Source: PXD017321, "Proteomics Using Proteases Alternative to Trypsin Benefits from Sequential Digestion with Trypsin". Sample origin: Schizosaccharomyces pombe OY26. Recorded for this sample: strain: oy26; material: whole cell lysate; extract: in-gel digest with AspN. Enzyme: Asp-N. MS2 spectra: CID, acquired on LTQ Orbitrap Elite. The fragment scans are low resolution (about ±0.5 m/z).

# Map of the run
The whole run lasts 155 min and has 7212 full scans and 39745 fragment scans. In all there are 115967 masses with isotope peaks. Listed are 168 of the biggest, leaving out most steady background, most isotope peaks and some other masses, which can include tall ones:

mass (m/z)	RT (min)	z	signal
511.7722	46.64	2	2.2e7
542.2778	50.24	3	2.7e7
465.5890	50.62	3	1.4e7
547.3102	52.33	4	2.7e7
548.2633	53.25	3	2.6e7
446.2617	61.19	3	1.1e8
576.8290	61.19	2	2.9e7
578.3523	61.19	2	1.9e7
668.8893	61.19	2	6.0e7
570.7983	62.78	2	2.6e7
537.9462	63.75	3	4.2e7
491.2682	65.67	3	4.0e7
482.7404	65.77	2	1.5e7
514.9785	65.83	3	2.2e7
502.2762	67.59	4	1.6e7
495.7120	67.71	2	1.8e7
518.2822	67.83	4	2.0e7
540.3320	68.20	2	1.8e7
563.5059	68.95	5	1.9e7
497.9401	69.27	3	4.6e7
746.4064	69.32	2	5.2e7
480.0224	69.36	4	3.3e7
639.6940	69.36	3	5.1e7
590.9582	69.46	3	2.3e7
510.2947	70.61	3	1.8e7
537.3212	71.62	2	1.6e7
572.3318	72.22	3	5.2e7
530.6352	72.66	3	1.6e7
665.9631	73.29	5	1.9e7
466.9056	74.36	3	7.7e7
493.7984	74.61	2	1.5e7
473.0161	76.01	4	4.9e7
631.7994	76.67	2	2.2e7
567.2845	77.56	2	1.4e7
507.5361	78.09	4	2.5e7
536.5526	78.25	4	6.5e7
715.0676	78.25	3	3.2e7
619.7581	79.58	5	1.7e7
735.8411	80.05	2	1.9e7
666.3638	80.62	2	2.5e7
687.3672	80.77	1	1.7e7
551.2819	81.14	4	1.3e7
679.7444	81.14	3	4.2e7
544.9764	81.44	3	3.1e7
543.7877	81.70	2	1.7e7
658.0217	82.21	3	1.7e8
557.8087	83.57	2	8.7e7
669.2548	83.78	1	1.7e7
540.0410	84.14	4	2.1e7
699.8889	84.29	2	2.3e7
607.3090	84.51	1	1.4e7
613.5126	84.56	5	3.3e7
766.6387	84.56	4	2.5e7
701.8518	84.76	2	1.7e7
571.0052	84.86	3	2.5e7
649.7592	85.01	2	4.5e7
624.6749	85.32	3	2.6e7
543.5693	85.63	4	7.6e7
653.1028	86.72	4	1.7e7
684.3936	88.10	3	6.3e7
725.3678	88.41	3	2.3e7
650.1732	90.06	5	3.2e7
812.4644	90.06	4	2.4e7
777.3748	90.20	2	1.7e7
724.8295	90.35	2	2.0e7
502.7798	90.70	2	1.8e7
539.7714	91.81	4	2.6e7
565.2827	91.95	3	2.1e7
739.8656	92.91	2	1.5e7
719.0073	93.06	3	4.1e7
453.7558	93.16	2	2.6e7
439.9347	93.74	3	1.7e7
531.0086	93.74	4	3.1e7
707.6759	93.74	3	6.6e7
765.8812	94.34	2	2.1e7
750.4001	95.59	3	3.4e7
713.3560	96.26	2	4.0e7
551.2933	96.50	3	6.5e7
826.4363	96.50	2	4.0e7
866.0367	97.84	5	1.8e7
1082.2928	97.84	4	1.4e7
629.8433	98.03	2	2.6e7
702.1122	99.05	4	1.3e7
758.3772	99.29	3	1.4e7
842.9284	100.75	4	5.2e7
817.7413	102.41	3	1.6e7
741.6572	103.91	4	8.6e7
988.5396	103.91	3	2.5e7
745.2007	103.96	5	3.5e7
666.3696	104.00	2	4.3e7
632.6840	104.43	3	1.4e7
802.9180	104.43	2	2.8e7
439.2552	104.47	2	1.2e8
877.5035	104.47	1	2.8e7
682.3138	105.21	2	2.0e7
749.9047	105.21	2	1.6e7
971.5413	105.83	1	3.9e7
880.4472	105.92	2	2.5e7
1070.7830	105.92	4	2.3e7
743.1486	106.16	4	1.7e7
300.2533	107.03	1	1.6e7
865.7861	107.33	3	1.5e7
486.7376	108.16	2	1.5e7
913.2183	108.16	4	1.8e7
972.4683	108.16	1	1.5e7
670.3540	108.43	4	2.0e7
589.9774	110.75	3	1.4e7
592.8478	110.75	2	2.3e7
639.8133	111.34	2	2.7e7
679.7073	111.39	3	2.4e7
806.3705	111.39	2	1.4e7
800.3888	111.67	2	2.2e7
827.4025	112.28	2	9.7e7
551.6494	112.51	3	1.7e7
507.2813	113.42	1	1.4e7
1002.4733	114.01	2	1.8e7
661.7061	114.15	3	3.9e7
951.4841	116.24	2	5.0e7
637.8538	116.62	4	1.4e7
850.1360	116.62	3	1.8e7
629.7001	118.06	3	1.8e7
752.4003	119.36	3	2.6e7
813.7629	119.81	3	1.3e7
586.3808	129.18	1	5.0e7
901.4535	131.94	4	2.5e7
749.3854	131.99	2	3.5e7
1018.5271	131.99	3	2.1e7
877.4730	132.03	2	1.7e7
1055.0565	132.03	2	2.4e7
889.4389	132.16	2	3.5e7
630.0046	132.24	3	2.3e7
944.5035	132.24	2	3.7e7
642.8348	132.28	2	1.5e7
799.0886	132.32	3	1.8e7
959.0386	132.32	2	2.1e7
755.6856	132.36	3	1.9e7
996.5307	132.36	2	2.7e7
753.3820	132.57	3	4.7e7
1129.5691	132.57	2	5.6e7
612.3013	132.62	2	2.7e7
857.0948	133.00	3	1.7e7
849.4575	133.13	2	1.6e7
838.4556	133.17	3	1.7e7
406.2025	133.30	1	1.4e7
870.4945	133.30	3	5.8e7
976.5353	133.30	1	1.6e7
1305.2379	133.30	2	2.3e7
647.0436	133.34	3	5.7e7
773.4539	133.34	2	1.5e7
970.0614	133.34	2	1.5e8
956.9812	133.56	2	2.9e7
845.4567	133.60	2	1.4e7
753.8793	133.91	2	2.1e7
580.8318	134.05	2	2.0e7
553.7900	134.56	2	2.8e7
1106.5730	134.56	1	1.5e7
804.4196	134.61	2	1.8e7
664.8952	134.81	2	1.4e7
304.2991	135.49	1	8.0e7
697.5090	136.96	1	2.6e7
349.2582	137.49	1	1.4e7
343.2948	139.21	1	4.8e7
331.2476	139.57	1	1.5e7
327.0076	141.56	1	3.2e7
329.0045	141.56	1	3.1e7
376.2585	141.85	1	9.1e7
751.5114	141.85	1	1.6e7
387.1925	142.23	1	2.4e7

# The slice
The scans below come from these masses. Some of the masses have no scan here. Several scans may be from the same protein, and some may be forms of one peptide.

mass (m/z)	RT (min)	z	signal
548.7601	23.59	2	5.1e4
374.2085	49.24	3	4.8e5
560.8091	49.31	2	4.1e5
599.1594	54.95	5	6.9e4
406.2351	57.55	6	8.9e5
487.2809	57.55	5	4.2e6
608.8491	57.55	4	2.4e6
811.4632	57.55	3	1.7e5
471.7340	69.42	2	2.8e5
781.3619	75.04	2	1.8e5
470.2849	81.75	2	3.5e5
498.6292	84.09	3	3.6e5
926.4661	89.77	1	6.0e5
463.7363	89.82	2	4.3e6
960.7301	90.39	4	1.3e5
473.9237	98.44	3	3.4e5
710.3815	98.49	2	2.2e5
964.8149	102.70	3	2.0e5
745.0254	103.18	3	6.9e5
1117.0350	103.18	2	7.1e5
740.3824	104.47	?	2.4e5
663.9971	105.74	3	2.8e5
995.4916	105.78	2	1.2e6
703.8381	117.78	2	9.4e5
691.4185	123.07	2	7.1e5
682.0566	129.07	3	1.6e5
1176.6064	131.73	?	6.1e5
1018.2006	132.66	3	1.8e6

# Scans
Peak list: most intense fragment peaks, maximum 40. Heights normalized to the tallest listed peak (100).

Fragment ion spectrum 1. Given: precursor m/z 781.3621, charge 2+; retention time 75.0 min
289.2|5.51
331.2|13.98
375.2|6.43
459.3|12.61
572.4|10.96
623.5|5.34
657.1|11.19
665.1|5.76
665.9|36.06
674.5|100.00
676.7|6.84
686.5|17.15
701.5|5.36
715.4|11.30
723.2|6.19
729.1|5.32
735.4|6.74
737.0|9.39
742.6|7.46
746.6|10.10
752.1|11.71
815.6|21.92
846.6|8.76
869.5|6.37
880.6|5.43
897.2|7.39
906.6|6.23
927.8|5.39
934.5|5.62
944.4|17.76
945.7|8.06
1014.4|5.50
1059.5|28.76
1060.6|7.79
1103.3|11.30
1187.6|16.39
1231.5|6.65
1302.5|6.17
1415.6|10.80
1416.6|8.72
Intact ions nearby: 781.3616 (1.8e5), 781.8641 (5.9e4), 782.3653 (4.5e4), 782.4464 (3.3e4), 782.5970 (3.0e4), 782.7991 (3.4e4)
Likeliest peptide: DVC(+57.02)QDEENLQALK 99%
Protein: Protein transport protein sec23-1 (sec231, O74873)
Peak annotations:
mz,ion
331.2,y3
459.3,y4
572.4,y5
686.5,y6
815.6,y7
944.4,y8
1059.5,y9
1187.6,y10
674.5,y11 2+
375.2,b3
1103.3,b9
1231.5,b10
1302.5,b11
1415.6,b12
729.1,b6-H2O
1060.6,y9 iso1
1416.6,b12 iso1

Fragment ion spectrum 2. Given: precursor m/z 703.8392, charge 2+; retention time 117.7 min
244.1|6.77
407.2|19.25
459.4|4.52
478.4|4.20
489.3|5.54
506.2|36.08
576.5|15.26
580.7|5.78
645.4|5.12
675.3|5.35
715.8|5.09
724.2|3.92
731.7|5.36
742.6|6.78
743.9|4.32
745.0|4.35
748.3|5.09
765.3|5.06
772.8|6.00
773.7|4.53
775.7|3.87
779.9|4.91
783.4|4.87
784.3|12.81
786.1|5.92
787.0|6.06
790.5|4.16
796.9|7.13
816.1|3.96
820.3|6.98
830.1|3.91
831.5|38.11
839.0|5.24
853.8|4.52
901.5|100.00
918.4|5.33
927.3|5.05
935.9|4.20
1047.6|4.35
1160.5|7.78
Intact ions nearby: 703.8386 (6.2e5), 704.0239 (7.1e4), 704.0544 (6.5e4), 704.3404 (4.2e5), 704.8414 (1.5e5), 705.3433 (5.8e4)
Likeliest peptide: DQYVPEVSELEV 99%
Protein: Small ribosomal subunit protein eS17A (rps1701, O42984)
Peak annotations:
mz,ion
489.3,y4
576.5,y5
675.3,y6
901.5,y8
244.1,b2
407.2,b3
506.2,b4
831.5,b7
918.4,b8
1047.6,b9
1160.5,b10

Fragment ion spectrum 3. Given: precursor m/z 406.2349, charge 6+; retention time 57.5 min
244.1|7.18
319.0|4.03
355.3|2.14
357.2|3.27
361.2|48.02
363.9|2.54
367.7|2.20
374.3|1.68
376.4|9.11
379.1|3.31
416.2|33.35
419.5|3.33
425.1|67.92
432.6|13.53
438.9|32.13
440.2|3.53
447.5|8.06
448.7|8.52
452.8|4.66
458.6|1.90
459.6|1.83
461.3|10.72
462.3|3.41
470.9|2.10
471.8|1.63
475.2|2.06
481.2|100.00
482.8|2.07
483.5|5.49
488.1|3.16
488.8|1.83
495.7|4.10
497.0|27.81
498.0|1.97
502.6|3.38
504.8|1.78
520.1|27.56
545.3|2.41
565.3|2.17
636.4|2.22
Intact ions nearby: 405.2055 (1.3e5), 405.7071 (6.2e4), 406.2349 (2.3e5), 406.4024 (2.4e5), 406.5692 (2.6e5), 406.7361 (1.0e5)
Likeliest peptide: DQIPVRVLAPAPQERFRRRQ 90%
Protein: Small ribosomal subunit protein eS17A (rps1701, O42984)
Peak annotations:
mz,ion
448.7,y10 3+
481.2,y11 3+
244.1,b2
357.2,b3
461.3,b8 2+
497.0,b9 2+
545.3,b10 2+

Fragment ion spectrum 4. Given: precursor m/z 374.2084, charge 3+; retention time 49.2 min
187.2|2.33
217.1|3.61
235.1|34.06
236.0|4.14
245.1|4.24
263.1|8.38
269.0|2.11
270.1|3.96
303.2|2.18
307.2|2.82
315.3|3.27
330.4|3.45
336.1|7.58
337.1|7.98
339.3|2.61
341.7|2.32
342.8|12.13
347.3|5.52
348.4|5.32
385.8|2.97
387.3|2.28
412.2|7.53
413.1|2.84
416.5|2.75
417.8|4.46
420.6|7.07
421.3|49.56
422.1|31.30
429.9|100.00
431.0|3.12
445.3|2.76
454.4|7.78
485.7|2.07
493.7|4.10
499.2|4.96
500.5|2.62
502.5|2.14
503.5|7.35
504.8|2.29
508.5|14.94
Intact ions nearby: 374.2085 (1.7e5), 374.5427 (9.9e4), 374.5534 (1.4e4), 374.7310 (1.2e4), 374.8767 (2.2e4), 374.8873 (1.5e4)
Likeliest peptide: DFQTNKRIV 99%
Protein: Small ribosomal subunit protein eS17A (rps1701, O42984) (or a close relative)
Peak annotations:
mz,ion
387.3,y3
429.9,y7 2+
263.1,b2
235.1,a2

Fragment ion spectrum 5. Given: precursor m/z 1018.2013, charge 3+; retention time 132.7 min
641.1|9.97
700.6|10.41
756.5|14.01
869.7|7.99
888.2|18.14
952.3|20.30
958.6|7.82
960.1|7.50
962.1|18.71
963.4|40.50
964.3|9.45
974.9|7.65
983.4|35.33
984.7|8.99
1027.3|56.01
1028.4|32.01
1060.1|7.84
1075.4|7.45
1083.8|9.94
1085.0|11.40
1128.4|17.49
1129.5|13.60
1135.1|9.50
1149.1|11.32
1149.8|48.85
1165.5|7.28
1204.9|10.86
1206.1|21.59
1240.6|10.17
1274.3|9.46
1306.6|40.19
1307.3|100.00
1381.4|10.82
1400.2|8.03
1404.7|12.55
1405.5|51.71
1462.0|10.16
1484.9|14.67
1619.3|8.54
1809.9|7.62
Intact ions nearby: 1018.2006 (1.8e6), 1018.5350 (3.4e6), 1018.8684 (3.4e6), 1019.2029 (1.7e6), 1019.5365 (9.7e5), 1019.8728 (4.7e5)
Likeliest peptide: DVNNSLIMIQPTLQSFSFEHPGGVPVLL 90%
Protein: Protein transport protein sec23-1 (sec231, O74873)
Peak annotations:
mz,ion
888.2,y9
963.4,y18 2+
1027.3,y19 2+
1083.8,y20 2+
1149.1,y21 2+
1206.1,y22 2+
756.5,b7
1128.4,b10
1306.6,b24 2+
1404.7,b26 2+
1809.9,y17-H2O
983.4,b9-NH3
1129.5,b10 iso1

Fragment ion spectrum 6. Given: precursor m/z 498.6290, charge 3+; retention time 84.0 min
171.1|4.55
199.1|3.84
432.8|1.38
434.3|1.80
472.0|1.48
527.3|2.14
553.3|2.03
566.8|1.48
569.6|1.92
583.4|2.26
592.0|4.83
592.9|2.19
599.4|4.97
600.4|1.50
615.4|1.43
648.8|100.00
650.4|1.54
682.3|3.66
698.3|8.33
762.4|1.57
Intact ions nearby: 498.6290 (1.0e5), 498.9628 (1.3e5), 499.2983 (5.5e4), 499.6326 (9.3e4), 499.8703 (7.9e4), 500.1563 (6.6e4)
Likeliest peptide: VVIEKYYPRLTL 99%
Protein: Small ribosomal subunit protein eS17A (rps1701, O42984) (or a close relative)
Peak annotations:
mz,ion
599.4,y5
762.4,y6
527.3,y8 2+
592.0,y9 2+
648.8,y10 2+
698.3,y11 2+
199.1,b2
682.3,b11 2+
171.1,a2
600.4,y5 iso1

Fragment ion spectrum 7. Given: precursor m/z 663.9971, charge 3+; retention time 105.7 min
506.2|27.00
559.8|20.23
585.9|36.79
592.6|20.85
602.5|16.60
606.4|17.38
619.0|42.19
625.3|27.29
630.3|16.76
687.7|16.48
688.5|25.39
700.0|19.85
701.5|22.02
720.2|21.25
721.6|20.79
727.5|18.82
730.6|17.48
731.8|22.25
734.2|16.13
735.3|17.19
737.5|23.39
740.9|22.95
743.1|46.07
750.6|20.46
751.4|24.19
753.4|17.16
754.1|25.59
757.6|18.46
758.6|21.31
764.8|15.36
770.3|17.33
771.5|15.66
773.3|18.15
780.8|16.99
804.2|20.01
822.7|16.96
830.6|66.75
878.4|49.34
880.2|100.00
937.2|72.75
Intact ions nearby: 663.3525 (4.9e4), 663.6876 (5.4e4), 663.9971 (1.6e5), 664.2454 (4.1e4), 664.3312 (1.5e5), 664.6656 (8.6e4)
Likeliest peptide: DQYVPEVSELEVDRVNV 90%
Protein: Small ribosomal subunit protein eS17A (rps1701, O42984)
Peak annotations:
mz,ion
602.5,y5
701.5,y6
743.1,y13 2+
506.2,b4
880.2,b15 2+
937.2,b16 2+
830.6,y7 or b14 2+

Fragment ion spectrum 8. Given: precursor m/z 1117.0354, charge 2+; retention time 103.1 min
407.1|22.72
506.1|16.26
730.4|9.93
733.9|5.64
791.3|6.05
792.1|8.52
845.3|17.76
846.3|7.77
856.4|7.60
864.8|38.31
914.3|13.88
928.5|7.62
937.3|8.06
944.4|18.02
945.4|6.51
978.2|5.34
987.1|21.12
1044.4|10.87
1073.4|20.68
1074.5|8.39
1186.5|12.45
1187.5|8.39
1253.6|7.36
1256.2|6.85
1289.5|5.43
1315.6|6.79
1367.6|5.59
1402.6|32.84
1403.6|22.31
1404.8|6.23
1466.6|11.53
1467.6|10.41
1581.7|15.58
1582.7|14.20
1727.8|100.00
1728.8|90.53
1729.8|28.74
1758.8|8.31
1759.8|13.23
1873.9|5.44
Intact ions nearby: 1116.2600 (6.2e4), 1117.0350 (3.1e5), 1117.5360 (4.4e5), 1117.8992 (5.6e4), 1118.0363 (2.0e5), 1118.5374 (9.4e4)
Relative to scan 7, this peptide measures about 243.09 Da heavier. The peaks in common include that scan's b4. Moved by the same mass, divided by the ion's charge: scan 7's y5 to 845.3 (y7 here), y6 to 944.4 (y8 here), y13 2+ to 864.8 (y15 2+ here).
Likeliest peptide: DQYVPEVSELEVDRVNVDQ 99%
Protein: Small ribosomal subunit protein eS17A (rps1701, O42984)
Peak annotations:
mz,ion
730.4,y6
845.3,y7
944.4,y8
1073.4,y9
1186.5,y10
1315.6,y11
1402.6,y12
1727.8,y15
864.8,y15 2+
914.3,y16 2+
407.1,b3
506.1,b4
1289.5,b11
1758.8,b15
1044.4,b18 2+
846.3,y7 iso1
945.4,y8 iso1
1074.5,y9 iso1
1187.5,y10 iso1
1403.6,y12 iso1
1728.8,y15 iso1

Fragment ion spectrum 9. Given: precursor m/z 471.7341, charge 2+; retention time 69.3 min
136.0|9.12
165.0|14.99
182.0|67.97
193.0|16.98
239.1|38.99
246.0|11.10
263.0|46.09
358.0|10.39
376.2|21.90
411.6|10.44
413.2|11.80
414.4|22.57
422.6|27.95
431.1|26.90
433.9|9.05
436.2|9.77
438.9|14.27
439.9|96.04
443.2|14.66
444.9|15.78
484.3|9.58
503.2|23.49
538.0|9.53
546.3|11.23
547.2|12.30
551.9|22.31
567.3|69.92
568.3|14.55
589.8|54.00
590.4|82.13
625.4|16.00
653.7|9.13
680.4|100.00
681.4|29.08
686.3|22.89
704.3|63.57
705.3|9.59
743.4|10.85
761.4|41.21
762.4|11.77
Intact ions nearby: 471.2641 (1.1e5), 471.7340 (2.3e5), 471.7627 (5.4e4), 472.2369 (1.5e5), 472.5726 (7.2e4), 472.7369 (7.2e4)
Likeliest peptide: DM(+15.99)LKSLGY 99%
Protein: Small ribosomal subunit protein eS17A (rps1701, O42984)
Peak annotations:
mz,ion
182.0,y1
239.1,y2
567.3,y5
680.4,y6
414.4,y7 2+
263.0,b2
376.2,b3
704.3,b6
761.4,b7
358.0,b3-H2O
686.3,b6-H2O
743.4,b7-H2O
136.0,immonium Y
568.3,y5 iso1
681.4,y6 iso1
705.3,b6 iso1
762.4,b7 iso1

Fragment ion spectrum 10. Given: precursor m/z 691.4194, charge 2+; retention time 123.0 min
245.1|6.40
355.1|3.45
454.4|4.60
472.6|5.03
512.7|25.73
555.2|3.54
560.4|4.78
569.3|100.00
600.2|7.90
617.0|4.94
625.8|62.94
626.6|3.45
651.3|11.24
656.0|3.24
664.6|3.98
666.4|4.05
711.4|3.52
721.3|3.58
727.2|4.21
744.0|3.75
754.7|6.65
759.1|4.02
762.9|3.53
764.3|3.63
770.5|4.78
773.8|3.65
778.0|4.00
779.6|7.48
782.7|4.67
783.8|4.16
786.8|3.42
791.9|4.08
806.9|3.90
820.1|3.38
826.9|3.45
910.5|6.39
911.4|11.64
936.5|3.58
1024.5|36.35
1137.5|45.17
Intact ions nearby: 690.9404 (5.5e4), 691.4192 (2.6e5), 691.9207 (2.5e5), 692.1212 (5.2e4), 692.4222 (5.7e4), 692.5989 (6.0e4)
Likeliest peptide: DAVSVKPDVILLL 99%
Protein: Protein transport protein sec23-1 (sec231, O74873)
Peak annotations:
mz,ion
245.1,y2
910.5,y8
600.2,b6
911.4,b9
1024.5,b10
512.7,b10 2+
1137.5,b11
569.3,b11 2+
625.8,b12 2+
355.1,b4-H2O

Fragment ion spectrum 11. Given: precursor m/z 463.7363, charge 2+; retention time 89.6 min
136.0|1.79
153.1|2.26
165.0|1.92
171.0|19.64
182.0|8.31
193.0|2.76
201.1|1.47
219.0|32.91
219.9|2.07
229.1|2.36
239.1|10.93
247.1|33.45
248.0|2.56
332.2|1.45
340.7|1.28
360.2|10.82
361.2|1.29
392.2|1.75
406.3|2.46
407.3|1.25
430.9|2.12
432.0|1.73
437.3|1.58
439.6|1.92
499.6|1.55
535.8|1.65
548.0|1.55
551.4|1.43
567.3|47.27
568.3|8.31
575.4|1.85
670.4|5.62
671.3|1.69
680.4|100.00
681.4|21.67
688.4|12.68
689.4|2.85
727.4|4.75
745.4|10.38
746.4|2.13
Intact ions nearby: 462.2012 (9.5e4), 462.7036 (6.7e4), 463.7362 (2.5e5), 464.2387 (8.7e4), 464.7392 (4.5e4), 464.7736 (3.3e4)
Relative to scan 9, this peptide measures about 16.00 Da lighter. Shared peaks include that scan's y1, y2, y5 and y6. Shifted by that mass, divided by the ion's charge: scan 9's b2 to 247.1, b3 to 360.2, b6 to 688.4, b7 to 745.4, y7 2+ to 406.3.
Likeliest peptide: DMLKSLGY 99%
Protein: Small ribosomal subunit protein eS17A (rps1701, O42984)
Peak annotations:
mz,ion
182.0,y1
239.1,y2
567.3,y5
680.4,y6
406.3,y7 2+
247.1,b2
360.2,b3
688.4,b6
745.4,b7
229.1,b2-H2O
670.4,b6-H2O
727.4,b7-H2O
219.0,a2
361.2,b3 iso1
568.3,y5 iso1
681.4,y6 iso1
689.4,b6 iso1
746.4,b7 iso1

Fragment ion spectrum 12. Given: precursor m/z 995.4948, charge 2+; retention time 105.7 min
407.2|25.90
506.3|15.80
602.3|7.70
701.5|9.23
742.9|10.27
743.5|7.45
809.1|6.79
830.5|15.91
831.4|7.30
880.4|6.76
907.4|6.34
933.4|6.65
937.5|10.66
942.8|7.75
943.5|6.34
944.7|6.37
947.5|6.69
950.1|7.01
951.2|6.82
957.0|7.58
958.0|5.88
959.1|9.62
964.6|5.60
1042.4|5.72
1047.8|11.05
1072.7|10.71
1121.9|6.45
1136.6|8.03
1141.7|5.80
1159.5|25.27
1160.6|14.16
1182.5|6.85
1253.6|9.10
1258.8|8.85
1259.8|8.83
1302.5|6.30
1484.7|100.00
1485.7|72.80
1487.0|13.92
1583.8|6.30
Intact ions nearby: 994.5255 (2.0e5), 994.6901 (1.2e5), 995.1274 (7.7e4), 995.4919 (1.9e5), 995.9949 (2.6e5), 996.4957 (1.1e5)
Same neutral mass as scan 7, at another charge and at about the same time. Shared peaks include scan 7's b4, y5, y6 and y13 2+.
Likeliest peptide: DQYVPEVSELEVDRVNV 99%
Protein: Small ribosomal subunit protein eS17A (rps1701, O42984)
Peak annotations:
mz,ion
602.3,y5
701.5,y6
830.5,y7
943.5,y8
1072.7,y9
1159.5,y10
1258.8,y11
1484.7,y13
742.9,y13 2+
1583.8,y14
407.2,b3
506.3,b4
831.4,b7
1160.6,b10
1141.7,y10-H2O
1259.8,y11 iso1
1485.7,y13 iso1

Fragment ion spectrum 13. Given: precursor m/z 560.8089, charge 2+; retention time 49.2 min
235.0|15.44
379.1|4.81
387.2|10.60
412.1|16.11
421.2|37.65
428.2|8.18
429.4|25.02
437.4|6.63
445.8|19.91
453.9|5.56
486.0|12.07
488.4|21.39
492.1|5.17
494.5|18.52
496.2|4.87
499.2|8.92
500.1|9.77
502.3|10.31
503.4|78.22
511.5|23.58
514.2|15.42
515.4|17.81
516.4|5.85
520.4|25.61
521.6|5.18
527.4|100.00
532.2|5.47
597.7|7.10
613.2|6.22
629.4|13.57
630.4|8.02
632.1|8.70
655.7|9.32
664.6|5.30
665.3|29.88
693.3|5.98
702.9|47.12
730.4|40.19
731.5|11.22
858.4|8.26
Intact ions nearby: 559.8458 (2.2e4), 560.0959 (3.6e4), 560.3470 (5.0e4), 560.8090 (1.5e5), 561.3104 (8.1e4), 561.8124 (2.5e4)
Likeliest peptide: DFQTNKRIV 99%
Protein: Small ribosomal subunit protein eS17A (rps1701, O42984) (or a close relative)
Peak annotations:
mz,ion
387.2,y3
515.4,y4
629.4,y5
730.4,y6
858.4,y7
503.4,y8 2+
492.1,b4
445.8,b7 2+
502.3,b8 2+
235.0,a2
516.4,y4 iso1
731.5,y6 iso1

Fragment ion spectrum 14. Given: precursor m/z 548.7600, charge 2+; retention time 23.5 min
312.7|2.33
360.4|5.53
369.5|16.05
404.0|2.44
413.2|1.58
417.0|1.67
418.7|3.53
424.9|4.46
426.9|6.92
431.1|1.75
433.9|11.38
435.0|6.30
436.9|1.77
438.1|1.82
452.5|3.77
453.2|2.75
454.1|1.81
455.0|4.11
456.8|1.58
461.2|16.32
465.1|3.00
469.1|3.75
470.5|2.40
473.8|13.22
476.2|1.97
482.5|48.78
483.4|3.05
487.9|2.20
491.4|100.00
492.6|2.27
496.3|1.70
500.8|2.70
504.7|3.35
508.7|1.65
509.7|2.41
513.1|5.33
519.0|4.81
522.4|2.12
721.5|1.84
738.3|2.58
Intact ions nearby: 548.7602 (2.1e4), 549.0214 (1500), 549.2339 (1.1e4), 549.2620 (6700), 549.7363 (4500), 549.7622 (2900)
Likeliest peptide: no peptide assigned

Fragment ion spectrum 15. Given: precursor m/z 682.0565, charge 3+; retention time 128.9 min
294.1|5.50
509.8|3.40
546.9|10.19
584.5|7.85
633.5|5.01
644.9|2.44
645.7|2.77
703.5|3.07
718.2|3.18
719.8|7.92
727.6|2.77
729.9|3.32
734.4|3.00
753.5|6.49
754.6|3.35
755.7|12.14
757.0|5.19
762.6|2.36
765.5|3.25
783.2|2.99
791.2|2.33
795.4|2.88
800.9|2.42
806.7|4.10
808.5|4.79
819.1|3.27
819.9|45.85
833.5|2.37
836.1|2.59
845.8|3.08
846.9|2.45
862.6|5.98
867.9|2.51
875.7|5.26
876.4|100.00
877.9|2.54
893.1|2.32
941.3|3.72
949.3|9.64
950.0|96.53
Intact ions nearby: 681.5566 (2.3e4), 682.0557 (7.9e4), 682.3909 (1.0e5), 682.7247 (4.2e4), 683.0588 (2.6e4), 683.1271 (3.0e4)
Likeliest peptide: DIKRIERTIAELAQLFQ 90%
Protein: Syntaxin-like protein psy1 (psy1, Q9USH7)
Peak annotations:
mz,ion
645.7,y11 2+
819.9,b14 2+
546.9,b14 3+
876.4,b15 2+
950.0,b16 2+
755.7,b6 or b13 2+

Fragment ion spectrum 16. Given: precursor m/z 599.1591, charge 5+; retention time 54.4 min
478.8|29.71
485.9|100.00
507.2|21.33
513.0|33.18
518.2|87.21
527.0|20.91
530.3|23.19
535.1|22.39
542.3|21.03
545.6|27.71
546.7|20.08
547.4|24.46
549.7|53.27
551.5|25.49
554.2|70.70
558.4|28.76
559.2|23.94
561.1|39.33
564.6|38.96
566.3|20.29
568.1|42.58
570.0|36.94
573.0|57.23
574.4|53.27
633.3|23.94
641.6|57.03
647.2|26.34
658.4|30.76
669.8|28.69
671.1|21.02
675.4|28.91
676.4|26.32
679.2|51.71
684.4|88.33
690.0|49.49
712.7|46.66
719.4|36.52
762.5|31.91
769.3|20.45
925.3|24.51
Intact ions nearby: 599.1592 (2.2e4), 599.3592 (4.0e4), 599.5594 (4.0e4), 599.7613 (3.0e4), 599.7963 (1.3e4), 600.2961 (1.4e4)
Likeliest peptide: GRVRTKTTKRASRVVIEKYYPRLTL 60%
Protein: Small ribosomal subunit protein eS17A (rps1701, O42984) (or a close relative), if the peptide is right
Peak annotations:
mz,ion
762.5,y6
925.3,y7
690.0,b18 3+
542.3,a5

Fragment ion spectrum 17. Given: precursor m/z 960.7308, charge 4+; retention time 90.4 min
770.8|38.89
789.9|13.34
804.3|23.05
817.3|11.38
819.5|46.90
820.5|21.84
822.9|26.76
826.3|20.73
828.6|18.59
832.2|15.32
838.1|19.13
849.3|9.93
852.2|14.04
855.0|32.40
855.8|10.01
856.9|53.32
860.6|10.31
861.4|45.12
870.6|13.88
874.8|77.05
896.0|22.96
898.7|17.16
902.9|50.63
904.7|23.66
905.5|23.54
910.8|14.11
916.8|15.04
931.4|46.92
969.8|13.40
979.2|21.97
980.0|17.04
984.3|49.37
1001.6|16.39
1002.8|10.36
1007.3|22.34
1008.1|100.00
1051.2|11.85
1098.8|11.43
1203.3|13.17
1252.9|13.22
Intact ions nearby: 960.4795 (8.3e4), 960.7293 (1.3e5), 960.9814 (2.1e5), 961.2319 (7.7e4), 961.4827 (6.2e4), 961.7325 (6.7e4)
Likeliest peptide: DQGGSQARFLLSRLNPSETHNTTSMYGAPPAHAILT isolated at M+1 90%
Protein: Protein transport protein sec23-1 (sec231, O74873)
Peak annotations:
mz,ion
819.5,y8
1098.8,y21 2+
979.2,b18 2+
770.8,y22 3+ or b21 3+
822.9,y16 2+ or b15 2+
820.5,y8 iso1

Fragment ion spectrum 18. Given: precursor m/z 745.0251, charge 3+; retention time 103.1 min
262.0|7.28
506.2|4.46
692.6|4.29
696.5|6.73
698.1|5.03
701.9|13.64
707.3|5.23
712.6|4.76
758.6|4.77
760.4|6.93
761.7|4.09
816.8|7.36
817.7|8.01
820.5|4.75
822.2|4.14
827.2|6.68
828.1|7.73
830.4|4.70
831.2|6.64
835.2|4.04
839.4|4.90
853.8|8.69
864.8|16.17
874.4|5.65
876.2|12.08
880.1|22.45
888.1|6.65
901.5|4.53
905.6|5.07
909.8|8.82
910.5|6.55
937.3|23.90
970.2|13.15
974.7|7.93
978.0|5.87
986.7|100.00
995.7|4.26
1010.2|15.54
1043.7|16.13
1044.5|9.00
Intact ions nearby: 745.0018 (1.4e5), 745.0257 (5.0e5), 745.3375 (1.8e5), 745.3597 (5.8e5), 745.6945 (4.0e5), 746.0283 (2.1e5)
Against scan 7, the neutral mass is about 243.08 Da heavier. Recurring here: scan 7's b4, b15 2+ and b16 2+. Shifted by that mass, divided by the ion's charge: scan 7's y13 2+ to 864.8 (y15 2+ here).
Likeliest peptide: DQYVPEVSELEVDRVNVDQ 90%
Protein: Small ribosomal subunit protein eS17A (rps1701, O42984)
Peak annotations:
mz,ion
262.0,y2
701.9,y12 2+
864.8,y15 2+
995.7,y17 2+
506.2,b4
830.4,b14 2+
880.1,b15 2+
937.3,b16 2+
986.7,b17 2+
1043.7,b18 2+
901.5,b8-NH3

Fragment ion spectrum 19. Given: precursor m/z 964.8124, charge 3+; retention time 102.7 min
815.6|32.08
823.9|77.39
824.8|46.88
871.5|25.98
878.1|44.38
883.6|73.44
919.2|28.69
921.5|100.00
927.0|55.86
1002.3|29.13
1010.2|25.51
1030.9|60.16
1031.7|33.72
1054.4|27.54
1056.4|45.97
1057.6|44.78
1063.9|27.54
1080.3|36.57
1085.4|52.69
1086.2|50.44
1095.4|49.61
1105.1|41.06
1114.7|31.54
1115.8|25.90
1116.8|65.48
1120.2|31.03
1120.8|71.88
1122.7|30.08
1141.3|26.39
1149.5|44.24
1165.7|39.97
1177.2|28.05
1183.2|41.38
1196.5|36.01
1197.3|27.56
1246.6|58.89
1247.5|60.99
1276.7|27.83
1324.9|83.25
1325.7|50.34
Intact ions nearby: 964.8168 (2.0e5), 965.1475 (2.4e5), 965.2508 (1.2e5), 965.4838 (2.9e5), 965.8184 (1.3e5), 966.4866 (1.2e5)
Likeliest peptide: DTIAQWRNAGYQNQPEYQNLKELL 80%
Protein: Protein transport protein sec23-1 (sec231, O74873), if the peptide is right
Peak annotations:
mz,ion
1149.5,y9
1246.6,y10
919.2,y15 2+
871.5,b7
1056.4,b9
1276.7,b11
823.9,b14 2+
1196.5,b20 2+
1324.9,b22 2+
1002.3,y8-H2O or y17-H2O 2+

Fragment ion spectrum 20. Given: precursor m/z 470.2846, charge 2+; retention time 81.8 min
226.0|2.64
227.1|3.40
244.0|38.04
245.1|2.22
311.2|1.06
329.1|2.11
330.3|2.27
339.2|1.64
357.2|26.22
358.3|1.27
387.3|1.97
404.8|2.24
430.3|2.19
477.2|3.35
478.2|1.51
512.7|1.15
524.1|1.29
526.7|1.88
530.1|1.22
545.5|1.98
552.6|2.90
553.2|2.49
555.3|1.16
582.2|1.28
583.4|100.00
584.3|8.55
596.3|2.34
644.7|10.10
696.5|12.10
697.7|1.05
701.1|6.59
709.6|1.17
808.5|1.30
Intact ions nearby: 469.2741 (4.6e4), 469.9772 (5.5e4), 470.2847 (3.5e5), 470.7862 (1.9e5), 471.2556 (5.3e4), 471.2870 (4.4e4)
Likeliest peptide: DQIPVRVL 99%
Protein: Small ribosomal subunit protein eS17A (rps1701, O42984)
Peak annotations:
mz,ion
387.3,y3
583.4,y5
696.5,y6
244.0,b2
357.2,b3
553.2,b5
808.5,b7
226.0,b2-H2O
227.1,b2-NH3
329.1,a3
358.3,b3 iso1
584.3,y5 iso1

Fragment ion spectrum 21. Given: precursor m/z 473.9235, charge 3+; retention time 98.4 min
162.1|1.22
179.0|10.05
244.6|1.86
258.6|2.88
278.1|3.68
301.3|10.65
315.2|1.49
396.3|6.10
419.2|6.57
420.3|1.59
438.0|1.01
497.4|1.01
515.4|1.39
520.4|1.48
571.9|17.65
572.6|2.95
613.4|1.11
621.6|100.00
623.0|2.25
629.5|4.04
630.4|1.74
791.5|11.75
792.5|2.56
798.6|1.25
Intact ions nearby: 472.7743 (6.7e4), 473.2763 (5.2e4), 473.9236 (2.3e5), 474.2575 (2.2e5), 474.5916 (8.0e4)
Likeliest peptide: DRFPIPRFIVC(+57.02) 99%
Protein: Protein transport protein sec23-1 (sec231, O74873) (or a close relative)
Peak annotations:
mz,ion
179.0,y1
278.1,y2
791.5,y6
396.3,y6 2+
419.2,b3
258.6,b4 2+
629.5,b5
571.9,b9 2+
621.6,b10 2+
420.3,b3 iso1
630.4,b5 iso1
792.5,y6 iso1

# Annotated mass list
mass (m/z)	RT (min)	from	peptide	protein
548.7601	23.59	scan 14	unassigned	-
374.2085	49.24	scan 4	DFQTNKRIV	rps1701 (or a close relative)
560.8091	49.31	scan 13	DFQTNKRIV	rps1701 (or a close relative)
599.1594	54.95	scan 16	GRVRTKTTKRASRVVIEKYYPRLTL (uncertain)	rps1701 (or a close relative), if the peptide is right
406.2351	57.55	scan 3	DQIPVRVLAPAPQERFRRRQ	rps1701
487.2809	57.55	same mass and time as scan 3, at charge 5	DQIPVRVLAPAPQERFRRRQ	rps1701
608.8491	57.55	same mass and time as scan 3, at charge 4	DQIPVRVLAPAPQERFRRRQ	rps1701
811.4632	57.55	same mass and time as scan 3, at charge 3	DQIPVRVLAPAPQERFRRRQ	rps1701
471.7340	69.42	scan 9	DM(+15.99)LKSLGY	rps1701
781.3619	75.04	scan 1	DVC(+57.02)QDEENLQALK	sec231
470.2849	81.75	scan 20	DQIPVRVL	rps1701
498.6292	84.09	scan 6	VVIEKYYPRLTL	rps1701 (or a close relative)
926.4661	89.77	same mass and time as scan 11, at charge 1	DMLKSLGY	rps1701
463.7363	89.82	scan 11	DMLKSLGY	rps1701
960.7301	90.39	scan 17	DQGGSQARFLLSRLNPSETHNTTSMYGAPPAHAILT isolated at M+1	sec231
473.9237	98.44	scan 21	DRFPIPRFIVC(+57.02)	sec231 (or a close relative)
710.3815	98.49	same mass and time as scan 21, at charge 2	DRFPIPRFIVC(+57.02)	sec231 (or a close relative)
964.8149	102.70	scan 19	DTIAQWRNAGYQNQPEYQNLKELL (uncertain)	sec231, if the peptide is right
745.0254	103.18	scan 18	DQYVPEVSELEVDRVNVDQ	rps1701
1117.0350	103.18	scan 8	DQYVPEVSELEVDRVNVDQ	rps1701
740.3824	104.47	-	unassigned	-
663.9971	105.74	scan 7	DQYVPEVSELEVDRVNV	rps1701
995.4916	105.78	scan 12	DQYVPEVSELEVDRVNV	rps1701
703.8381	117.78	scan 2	DQYVPEVSELEV	rps1701
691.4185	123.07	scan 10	DAVSVKPDVILLL	sec231
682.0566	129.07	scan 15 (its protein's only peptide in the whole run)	DIKRIERTIAELAQLFQ	psy1 (rests on one peptide)
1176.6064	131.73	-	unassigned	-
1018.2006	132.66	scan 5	DVNNSLIMIQPTLQSFSFEHPGGVPVLL	sec231

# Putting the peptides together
- Scans 1, 5, 10, 17 and 21: 5 peptides of Protein transport protein sec23-1 (sec231, O74873). These scans cover residues 130-142, 605-645 and 693-739 of its 759 residues. 1 of the peptides could also come from a close relative. Scan 19 may belong here too.
- Scans 2, 3, 4, 6, 7, 8, 9, 11, 12, 13, 18 and 20: 8 peptides of Small ribosomal subunit protein eS17A (rps1701, O42984). These scans cover residues 15-35, 82-100 and 104-131 of its 131 residues. 2 of the peptides could also come from a close relative. Scan 16 may belong here too.